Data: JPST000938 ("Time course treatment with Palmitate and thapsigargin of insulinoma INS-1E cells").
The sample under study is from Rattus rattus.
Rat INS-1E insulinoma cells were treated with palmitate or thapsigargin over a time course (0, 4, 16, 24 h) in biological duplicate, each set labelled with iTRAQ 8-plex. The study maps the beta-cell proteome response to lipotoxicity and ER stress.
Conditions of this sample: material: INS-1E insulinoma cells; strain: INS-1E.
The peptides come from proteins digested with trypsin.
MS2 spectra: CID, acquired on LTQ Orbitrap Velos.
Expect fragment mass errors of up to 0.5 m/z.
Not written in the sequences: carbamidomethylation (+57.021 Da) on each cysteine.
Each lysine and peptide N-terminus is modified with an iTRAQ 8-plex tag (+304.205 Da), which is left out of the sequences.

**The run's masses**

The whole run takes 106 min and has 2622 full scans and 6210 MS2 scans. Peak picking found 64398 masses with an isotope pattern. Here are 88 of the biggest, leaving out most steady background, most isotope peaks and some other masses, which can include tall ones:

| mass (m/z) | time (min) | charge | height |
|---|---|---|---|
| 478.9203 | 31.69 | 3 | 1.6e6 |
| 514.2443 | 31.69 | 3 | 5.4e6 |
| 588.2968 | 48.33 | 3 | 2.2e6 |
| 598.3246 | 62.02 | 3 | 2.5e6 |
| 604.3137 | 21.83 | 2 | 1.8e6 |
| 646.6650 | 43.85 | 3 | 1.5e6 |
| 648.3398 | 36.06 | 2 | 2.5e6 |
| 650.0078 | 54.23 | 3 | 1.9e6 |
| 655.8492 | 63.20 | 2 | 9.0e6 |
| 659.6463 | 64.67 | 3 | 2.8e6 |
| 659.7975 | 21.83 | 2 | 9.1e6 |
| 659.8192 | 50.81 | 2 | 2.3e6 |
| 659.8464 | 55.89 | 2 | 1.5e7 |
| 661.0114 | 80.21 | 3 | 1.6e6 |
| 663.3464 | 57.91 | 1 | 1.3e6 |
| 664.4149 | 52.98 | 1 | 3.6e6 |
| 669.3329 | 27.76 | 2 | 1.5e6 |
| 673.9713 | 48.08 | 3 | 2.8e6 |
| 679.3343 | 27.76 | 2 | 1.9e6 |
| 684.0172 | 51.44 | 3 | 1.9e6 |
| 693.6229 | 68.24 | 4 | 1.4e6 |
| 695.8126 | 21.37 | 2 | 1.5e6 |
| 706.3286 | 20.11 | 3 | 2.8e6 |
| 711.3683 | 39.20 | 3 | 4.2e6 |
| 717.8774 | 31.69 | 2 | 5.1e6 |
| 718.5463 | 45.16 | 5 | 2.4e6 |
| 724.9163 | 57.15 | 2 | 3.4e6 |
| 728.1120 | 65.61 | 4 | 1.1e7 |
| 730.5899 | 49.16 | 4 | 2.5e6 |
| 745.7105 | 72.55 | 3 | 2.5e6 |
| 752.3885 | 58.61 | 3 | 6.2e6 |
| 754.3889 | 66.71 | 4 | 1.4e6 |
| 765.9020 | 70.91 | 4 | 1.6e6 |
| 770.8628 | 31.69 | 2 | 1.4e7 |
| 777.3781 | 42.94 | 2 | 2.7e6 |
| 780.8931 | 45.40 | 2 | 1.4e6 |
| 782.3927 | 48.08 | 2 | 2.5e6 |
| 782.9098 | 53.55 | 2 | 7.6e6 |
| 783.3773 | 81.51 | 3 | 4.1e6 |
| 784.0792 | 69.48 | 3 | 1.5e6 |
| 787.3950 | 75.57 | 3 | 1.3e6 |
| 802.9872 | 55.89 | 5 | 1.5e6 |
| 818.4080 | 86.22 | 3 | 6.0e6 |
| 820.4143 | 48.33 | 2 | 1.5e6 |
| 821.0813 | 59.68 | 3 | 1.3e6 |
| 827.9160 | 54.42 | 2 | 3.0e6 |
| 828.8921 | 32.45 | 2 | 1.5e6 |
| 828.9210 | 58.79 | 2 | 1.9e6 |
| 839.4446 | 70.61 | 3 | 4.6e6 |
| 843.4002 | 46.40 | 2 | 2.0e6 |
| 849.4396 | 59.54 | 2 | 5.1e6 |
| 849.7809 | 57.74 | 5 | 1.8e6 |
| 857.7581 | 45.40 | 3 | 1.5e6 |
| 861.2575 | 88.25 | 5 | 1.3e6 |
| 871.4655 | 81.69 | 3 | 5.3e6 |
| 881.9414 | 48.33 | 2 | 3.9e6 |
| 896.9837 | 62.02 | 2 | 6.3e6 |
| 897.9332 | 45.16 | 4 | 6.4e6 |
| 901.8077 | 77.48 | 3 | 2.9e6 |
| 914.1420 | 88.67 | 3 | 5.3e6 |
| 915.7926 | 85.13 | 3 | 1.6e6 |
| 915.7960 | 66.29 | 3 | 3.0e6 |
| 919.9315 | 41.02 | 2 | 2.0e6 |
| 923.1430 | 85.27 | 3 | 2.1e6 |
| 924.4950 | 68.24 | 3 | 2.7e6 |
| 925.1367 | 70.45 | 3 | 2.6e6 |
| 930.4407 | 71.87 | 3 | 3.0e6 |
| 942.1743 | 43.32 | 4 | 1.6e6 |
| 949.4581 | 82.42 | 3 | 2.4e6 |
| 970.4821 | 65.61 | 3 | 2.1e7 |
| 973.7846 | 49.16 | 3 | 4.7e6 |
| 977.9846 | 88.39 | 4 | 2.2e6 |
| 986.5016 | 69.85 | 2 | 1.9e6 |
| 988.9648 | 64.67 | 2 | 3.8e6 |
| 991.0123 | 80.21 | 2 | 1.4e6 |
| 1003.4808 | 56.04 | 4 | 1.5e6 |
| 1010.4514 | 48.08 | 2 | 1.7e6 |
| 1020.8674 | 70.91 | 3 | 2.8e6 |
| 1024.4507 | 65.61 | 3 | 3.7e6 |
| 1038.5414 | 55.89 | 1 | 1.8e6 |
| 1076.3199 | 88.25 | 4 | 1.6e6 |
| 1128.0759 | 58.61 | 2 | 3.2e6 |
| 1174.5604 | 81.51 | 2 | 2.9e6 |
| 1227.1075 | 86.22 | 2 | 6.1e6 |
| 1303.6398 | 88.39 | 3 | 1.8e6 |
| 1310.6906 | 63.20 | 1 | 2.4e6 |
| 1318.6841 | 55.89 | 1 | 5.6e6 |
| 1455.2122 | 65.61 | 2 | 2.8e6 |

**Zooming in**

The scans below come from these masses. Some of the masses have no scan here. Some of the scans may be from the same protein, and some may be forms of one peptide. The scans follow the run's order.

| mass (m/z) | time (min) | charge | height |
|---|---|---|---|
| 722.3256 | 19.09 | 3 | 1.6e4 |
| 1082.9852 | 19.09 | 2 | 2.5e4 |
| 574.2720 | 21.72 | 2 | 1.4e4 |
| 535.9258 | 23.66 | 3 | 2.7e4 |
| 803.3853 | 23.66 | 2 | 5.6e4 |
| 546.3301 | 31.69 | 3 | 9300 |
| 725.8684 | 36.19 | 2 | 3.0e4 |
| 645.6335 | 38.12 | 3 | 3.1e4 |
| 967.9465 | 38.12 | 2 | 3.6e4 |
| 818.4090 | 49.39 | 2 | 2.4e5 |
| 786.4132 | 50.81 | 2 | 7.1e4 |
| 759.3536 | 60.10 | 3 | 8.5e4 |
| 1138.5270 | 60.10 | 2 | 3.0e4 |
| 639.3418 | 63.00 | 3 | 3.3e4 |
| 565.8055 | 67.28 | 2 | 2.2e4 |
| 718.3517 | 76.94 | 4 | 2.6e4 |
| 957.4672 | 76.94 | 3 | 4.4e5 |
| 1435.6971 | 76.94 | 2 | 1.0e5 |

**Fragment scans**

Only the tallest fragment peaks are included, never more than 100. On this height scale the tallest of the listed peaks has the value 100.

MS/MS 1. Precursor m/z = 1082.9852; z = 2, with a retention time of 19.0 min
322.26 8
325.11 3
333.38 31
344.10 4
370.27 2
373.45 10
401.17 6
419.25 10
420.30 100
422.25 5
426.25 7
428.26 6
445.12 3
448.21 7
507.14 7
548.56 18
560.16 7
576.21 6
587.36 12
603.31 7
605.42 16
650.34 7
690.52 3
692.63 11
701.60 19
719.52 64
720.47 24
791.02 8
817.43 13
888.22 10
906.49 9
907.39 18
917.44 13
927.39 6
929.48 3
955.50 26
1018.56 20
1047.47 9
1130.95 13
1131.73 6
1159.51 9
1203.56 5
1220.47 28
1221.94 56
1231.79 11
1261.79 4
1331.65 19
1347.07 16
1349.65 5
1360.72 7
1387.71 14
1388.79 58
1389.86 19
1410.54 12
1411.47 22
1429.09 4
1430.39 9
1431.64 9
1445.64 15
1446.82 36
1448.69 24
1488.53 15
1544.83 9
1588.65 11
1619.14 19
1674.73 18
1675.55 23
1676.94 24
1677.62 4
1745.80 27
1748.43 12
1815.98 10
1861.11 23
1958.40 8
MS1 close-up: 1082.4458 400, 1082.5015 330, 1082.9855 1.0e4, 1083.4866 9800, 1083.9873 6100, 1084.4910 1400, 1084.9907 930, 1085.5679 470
Peptide matches:
1. DAGGNPEGQEEGSGGGESAR	secure, 99%
From: Family with sequence similarity 83, member F (Fam83f, D3ZAT7, Rattus norvegicus)
Fragment matches: b1 = 420.30, b5 = 719.52, b11 = 1388.79, y15 = 1446.82, y3 = 333.38, y13 = 1220.47, y19 = 1745.80, y18 isotope = 1675.55, y11-NH3 = 1018.56, b11 isotope = 1389.86, b5-H2O = 701.60, y14-H2O = 1331.65, b3 = 548.56, y18 = 1674.73, b4 = 605.42, b12 = 1445.64, a7 = 917.44, b4-H2O = 587.36, a10 = 1231.79, b17-NH3 = 1815.98, y10 = 906.49, a11 = 1360.72, b7-H2O = 927.39, y6 = 576.21, y14 = 1349.65, y13-NH3 = 1203.56

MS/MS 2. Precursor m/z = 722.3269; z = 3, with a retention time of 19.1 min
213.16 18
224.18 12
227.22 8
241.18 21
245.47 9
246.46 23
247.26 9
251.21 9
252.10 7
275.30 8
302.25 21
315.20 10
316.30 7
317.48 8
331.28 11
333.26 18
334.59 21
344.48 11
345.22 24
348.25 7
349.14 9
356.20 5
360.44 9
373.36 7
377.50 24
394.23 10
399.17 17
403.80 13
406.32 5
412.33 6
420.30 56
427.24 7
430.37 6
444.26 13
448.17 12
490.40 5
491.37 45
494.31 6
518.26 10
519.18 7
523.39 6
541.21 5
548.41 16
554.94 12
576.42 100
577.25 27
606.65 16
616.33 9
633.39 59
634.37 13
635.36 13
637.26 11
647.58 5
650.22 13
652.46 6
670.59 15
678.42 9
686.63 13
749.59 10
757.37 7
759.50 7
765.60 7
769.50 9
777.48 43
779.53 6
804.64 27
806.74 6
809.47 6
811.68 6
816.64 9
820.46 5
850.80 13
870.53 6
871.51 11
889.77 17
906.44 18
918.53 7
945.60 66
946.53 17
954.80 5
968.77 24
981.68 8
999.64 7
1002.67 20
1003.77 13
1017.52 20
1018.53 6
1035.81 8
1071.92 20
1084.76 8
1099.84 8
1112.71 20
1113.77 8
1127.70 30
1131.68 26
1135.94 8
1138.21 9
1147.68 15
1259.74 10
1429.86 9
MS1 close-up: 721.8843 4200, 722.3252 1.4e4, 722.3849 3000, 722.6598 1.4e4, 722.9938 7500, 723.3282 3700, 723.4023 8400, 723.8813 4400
Same neutral mass as scan 1, at another charge and at about the same time. The peaks in common include scan 1's b1, b3, y3, y6 and y10.
Peptide matches:
1. DAGGNPEGQEEGSGGGESAR	secure, 99%
From: Family with sequence similarity 83, member F (Fam83f, D3ZAT7, Rattus norvegicus)
Fragment matches: y6 = 576.42, b7 = 945.60, y7 = 633.39, b1 = 420.30, b2 = 491.37, y9 = 777.48, y6 isotope = 577.25, y11-H2O = 1017.52, b8 = 1002.67, b9-H2O = 1112.71, y3 = 333.26, y10 = 906.44, b7 isotope = 946.53, b3 = 548.41, y7 isotope = 634.37, b8 isotope = 1003.77, b10 = 1259.74, y11²⁺ = 518.26, y7-NH3 = 616.33, b6 = 816.64, b9-H2O isotope = 1113.77, y7²⁺ = 317.48, y9-H2O = 759.50, y17²⁺ = 809.47

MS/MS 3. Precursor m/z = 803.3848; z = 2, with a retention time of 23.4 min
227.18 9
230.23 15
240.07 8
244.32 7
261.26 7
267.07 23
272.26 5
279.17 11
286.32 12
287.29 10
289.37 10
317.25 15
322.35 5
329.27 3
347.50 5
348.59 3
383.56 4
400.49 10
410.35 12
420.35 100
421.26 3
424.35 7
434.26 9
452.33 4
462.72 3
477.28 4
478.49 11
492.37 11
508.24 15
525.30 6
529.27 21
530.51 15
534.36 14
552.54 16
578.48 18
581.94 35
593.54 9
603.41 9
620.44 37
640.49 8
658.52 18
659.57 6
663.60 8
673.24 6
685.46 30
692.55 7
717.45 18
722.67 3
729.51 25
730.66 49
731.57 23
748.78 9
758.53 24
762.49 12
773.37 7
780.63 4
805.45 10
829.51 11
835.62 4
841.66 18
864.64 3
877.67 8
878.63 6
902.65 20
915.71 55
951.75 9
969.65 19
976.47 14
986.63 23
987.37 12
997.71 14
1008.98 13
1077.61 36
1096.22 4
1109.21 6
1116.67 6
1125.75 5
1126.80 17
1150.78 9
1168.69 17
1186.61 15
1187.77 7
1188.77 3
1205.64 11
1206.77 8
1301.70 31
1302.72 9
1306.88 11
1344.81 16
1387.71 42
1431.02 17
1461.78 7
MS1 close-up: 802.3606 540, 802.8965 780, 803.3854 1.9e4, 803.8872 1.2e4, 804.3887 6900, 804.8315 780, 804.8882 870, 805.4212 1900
Peptide matches:
1. DAEAGEAEEQPR	secure, 99%
From: Nuclear factor NF-kappa-B p100 subunit (Nfkb2, A0A8I6G6F3, Rattus norvegicus)
Fragment matches: b1 = 420.35, y8 = 915.71, b3 = 620.44, b8 = 1077.61, y6 = 729.51, y9 = 986.63, y4 = 529.27, y5 = 658.52, y11-H2O = 1168.69, y11 = 1186.61, y3 = 400.49, a4 = 663.60, b6 = 877.67, y5-H2O = 640.49, y11 isotope = 1187.77, y5 isotope = 659.57, b6 isotope = 878.63, y2 = 272.26, b1 isotope = 421.26

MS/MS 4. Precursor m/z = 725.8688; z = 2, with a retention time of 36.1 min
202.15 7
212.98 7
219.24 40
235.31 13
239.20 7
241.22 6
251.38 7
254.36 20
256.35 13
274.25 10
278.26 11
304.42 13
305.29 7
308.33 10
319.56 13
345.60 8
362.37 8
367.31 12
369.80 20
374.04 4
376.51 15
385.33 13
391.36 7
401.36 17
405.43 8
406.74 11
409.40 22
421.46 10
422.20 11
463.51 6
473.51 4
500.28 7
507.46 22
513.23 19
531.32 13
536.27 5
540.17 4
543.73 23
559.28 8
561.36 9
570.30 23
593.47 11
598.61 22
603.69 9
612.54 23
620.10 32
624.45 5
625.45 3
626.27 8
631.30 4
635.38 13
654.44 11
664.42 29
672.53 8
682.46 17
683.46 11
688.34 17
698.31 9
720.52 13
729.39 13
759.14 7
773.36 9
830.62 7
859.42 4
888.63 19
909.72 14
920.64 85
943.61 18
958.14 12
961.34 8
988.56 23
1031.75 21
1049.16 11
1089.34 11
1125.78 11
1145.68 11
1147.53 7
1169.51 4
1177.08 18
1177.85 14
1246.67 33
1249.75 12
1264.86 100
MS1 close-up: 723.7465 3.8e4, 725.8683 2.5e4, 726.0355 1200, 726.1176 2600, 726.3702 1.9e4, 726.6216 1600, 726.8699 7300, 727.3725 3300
Peptide matches:
1. GTEQSLQESPA	secure, 98%
From: AFG3 (ATPase family gene 3)-like 1 (Afg3l1, A0A8I6GMC1, Rattus norvegicus)
Fragment matches: b9 = 1264.86, b6 = 920.64, b9-H2O = 1246.67, y9 = 988.56, y5 = 531.32, y4-H2O = 385.33, b4 = 720.52, y3 = 274.25, b1 = 362.37, b2 = 463.51, y8 = 859.42

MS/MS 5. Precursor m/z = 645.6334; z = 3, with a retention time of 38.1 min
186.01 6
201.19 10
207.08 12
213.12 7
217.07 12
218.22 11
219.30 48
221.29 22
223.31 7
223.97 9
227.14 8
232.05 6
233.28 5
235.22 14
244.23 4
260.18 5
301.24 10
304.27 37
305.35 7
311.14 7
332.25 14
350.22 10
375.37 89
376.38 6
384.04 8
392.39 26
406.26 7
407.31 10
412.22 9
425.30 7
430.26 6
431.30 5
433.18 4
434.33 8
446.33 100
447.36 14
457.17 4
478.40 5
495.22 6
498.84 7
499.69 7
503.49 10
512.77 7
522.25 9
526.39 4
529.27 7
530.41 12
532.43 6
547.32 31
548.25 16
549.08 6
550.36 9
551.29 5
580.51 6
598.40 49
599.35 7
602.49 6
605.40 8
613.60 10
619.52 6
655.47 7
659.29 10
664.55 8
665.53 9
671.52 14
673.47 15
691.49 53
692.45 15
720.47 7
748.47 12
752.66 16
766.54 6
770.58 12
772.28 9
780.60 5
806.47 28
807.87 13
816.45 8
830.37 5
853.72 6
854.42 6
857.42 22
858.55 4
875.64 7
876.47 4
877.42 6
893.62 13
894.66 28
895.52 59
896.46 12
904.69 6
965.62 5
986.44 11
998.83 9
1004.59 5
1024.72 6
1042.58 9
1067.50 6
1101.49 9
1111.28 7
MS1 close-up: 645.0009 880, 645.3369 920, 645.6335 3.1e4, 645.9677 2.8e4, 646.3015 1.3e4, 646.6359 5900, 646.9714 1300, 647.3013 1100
Peptide matches:
1. SSADTEFSDGSTAAER	secure, 99%
From: 3'-5' RNA helicase YTHDC2 (Ythdc2, A0A8I5ZKH1, Rattus norvegicus)
Fragment matches: y4 = 446.33, y3 = 375.37, b6 = 895.52, y7 = 691.49, y2 = 304.27, y5 = 547.32, y8 = 806.47, b1 = 392.39, y7 isotope = 692.45, y7-H2O = 673.47, y9 = 893.62, b5-H2O = 748.47, b6 isotope = 896.46, b3 = 550.36, y4²⁺ = 223.97, y15²⁺ or b13-H2O²⁺ = 772.28, b4 = 665.53, b7 = 1042.58, b14²⁺ = 816.45, y3 isotope = 376.38, b3-H2O = 532.43, b5 = 766.54, b3 isotope = 551.29

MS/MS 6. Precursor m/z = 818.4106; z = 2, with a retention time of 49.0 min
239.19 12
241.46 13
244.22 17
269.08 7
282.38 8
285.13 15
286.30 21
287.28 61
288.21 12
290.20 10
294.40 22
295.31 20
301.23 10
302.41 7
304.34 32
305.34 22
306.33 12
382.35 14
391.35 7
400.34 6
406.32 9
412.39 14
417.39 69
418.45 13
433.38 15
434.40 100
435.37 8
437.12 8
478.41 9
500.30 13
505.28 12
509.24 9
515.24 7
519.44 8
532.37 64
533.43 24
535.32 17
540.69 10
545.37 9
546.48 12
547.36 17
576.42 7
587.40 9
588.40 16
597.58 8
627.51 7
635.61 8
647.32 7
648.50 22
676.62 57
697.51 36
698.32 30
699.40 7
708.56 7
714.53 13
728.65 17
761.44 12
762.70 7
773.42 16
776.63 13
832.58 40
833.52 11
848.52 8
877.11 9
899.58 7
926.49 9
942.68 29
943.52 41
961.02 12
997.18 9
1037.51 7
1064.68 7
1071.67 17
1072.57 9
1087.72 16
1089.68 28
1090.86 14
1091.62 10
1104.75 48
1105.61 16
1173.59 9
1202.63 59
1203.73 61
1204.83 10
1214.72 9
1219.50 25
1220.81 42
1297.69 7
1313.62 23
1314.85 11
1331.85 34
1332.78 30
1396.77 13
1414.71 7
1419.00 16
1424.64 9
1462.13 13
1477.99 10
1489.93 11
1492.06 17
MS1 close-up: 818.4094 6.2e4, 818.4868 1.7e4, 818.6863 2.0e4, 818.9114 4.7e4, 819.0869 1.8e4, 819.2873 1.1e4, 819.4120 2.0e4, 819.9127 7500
Peptide matches:
1. ELEQANDDLER	secure, 99%
From: Nuclear distribution protein nudE-like 1 (Ndel1, Q78PB6, Rattus norvegicus) (or a close relative)
Fragment matches: b1 = 434.40, y3 = 417.39, y4 = 532.37, y2-NH3 = 287.28, y10 = 1202.63, b3 = 676.62, b7 = 1104.75, y7 = 832.58, y2 = 304.34, y9 = 1089.68, y4 isotope = 533.43, a3 = 648.50, y2-H2O = 286.30, b2 = 547.36, b7-NH3 = 1087.72, b7 isotope = 1105.61, y9 isotope = 1090.86, a4 = 776.63, y3 isotope = 418.45, y6 = 761.44, y7 isotope = 833.52, y9²⁺ = 545.37, a1 = 406.32, b1 isotope = 435.37, a2 = 519.44, y5 = 647.32, y4-NH3 = 515.24, y3-NH3 = 400.34

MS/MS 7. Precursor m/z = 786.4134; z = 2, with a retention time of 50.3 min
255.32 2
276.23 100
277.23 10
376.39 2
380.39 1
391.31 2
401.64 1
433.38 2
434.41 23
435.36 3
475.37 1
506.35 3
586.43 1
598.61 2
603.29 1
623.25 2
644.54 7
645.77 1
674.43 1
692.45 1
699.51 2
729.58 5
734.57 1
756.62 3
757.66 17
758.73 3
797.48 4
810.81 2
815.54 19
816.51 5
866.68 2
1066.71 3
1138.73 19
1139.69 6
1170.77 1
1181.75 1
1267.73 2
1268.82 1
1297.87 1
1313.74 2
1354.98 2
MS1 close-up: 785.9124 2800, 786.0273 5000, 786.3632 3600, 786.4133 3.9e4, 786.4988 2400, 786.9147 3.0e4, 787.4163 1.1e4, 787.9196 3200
Peptide matches:
1. EPLLPPDDDTR	secure, 99%
From: Cadherin-1 (Cdh1, Q9R0T4, Rattus norvegicus)
Fragment matches: y2 = 276.23, b1 = 434.41, y7 = 815.54, y10 = 1138.73, b4 = 757.66, b3 = 644.54, y10 isotope = 1139.69, y7 isotope = 816.51, a4 = 729.58, y7-H2O = 797.48, b4 isotope = 758.73, b1 isotope = 435.36, b7 = 1066.71, y4 = 506.35, y3 = 391.31, b8 = 1181.75

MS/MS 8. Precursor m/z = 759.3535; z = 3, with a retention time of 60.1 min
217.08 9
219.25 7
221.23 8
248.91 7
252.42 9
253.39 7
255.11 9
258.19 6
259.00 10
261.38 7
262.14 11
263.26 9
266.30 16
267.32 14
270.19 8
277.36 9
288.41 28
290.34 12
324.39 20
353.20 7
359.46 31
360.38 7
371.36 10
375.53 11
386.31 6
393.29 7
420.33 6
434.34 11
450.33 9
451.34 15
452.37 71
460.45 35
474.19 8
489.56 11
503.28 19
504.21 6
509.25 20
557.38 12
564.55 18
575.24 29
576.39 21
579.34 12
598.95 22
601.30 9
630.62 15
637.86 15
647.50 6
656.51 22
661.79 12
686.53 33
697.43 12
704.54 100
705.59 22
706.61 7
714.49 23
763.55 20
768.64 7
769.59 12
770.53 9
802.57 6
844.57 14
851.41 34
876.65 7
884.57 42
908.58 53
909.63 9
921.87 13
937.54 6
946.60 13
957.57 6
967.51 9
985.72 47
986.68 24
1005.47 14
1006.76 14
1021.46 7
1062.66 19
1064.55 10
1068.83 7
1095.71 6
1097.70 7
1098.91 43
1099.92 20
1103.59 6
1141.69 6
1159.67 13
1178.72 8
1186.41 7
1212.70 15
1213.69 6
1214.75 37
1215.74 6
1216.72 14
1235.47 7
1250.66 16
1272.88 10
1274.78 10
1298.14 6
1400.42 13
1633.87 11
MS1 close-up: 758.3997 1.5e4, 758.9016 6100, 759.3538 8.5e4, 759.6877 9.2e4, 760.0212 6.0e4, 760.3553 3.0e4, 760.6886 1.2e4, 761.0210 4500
Peptide matches:
1. FGM(+15.99)LDTNDGPGM(+15.99)EDTALR	secure, 98%
From: Myosin phosphatase Rho-interacting protein (Mprip, Q9ERE6, Rattus norvegicus)
Fragment matches: y6 = 704.54, b1 = 452.37, y8 = 908.58, b6 = 985.72, b5 or y16²⁺ = 884.57, b8 = 1214.75, y4 = 460.45, y7 = 851.41, y6-H2O = 686.53, y3 = 359.46, y5 = 575.24, y2 = 288.41, b6 isotope = 986.68, b3 = 656.51, y6 isotope = 705.59, y10 = 1062.66, y9²⁺ = 503.28, y9 = 1005.47, b4 = 769.59, y5-H2O = 557.38, y8 isotope = 909.63, y3 isotope = 360.38, a6 = 957.57, b8 isotope = 1215.74

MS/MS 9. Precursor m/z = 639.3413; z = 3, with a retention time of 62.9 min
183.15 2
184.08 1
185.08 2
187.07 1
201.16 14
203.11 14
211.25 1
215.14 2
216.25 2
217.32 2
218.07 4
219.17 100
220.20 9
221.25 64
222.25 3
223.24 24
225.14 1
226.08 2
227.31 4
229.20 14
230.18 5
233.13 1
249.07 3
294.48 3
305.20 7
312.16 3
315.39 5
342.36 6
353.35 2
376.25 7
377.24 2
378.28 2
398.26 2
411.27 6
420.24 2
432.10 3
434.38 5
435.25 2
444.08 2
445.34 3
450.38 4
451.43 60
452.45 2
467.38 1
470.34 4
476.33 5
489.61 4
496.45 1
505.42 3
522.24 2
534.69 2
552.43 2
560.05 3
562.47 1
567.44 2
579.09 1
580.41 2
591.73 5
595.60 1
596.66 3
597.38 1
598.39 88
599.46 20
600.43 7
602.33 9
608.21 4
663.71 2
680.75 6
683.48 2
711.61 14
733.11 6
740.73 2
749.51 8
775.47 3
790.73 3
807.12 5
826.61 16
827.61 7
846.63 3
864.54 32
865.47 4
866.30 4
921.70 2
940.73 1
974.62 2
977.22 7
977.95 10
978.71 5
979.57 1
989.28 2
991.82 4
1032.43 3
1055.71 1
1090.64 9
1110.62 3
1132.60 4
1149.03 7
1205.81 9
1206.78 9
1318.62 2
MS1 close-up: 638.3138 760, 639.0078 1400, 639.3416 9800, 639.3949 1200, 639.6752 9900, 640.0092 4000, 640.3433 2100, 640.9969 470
Peptide matches:
1. EADEDLLDIM(+15.99)K	secure, 99%
From: Similar to TatD DNase domain containing 2 (Tatdn2, A6IBT8, Rattus norvegicus)
Fragment matches: y2 = 598.39, y1 = 451.43, b5 = 864.54, y2 isotope = 599.46, y4 = 826.61, y3 = 711.61, b7 = 1090.64, b8 = 1205.81, b3-H2O = 602.33, b4 = 749.51, y4 isotope = 827.61, y5²⁺ = 470.34, b5 isotope = 865.47, b2 = 505.42, y1 isotope = 452.45

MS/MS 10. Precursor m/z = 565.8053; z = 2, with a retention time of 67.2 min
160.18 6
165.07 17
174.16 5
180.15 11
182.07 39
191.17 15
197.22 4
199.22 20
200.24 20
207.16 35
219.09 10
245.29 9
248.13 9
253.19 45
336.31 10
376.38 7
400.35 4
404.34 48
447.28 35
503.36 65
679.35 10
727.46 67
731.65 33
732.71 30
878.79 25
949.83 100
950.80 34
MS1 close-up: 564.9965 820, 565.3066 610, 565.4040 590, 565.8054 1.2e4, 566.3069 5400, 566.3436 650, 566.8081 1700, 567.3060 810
Peptide matches:
1. VVDLM(+15.99)AY	secure, 98%
From: Glyceraldehyde-3-phosphate dehydrogenase (Gapdh, P04797, Rattus norvegicus)
Fragment matches: b6 = 949.83, y6 = 727.46, b2 = 503.36, b1 = 404.34, y2 = 253.19, y1 = 182.07, b6 isotope = 950.80, b4 = 731.65, b5 = 878.79, y1-NH3 = 165.07, a1 = 376.38, y3 = 400.35

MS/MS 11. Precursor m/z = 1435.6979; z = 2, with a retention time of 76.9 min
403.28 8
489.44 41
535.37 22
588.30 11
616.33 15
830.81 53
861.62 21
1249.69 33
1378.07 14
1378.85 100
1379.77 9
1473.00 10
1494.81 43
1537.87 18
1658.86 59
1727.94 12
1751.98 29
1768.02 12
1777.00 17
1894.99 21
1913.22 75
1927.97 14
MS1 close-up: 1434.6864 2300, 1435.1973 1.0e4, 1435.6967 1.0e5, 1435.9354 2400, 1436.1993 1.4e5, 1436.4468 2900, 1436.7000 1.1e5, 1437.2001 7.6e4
Peptide matches:
1. ALVLELCCNDESGEDVEVPYVR	probable, 90%
From: Ubiquitin-like modifier-activating enzyme 1 (Uba1, Q5U300, Rattus norvegicus)
Fragment matches: y12 = 1378.85, b5 = 830.81, b2 = 489.44, y11 = 1249.69, y7 = 861.62, b14 = 1894.99, y5-NH3 or y11-H2O²⁺ = 616.33, y16 = 1927.97, b9 = 1378.07, y15 = 1768.02, b3 = 588.30, y12 isotope = 1379.77

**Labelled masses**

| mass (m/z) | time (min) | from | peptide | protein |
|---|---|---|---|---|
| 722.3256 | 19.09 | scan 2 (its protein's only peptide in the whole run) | DAGGNPEGQEEGSGGGESAR | Fam83f (rests on one peptide) |
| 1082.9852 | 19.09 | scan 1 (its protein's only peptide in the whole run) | DAGGNPEGQEEGSGGGESAR | Fam83f (rests on one peptide) |
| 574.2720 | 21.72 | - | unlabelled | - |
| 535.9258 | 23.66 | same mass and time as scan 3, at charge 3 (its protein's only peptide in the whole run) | DAEAGEAEEQPR | Nfkb2 (rests on one peptide) |
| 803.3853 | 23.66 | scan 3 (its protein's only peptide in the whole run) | DAEAGEAEEQPR | Nfkb2 (rests on one peptide) |
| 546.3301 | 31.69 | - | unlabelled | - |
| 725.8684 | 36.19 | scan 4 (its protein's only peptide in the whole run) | GTEQSLQESPA | Afg3l1 (rests on one peptide) |
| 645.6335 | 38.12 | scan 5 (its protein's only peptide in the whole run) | SSADTEFSDGSTAAER | Ythdc2 (rests on one peptide) |
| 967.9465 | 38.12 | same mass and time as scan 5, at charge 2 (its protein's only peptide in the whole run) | SSADTEFSDGSTAAER | Ythdc2 (rests on one peptide) |
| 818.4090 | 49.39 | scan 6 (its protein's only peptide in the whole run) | ELEQANDDLER | Ndel1 (or a close relative) (rests on one peptide) |
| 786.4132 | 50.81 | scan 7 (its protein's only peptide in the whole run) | EPLLPPDDDTR | Cdh1 (rests on one peptide) |
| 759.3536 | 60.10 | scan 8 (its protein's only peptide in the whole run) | FGM(+15.99)LDTNDGPGM(+15.99)EDTALR | Mprip (rests on one peptide) |
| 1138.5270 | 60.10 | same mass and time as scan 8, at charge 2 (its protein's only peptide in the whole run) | FGM(+15.99)LDTNDGPGM(+15.99)EDTALR | Mprip (rests on one peptide) |
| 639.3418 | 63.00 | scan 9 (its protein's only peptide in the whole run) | EADEDLLDIM(+15.99)K | Tatdn2 (rests on one peptide) |
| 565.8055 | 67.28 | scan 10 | VVDLM(+15.99)AY | Gapdh |
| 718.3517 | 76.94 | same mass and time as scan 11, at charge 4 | ALVLELCCNDESGEDVEVPYVR | Uba1 |
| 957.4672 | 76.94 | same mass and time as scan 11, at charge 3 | ALVLELCCNDESGEDVEVPYVR | Uba1 |
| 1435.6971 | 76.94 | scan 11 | ALVLELCCNDESGEDVEVPYVR | Uba1 |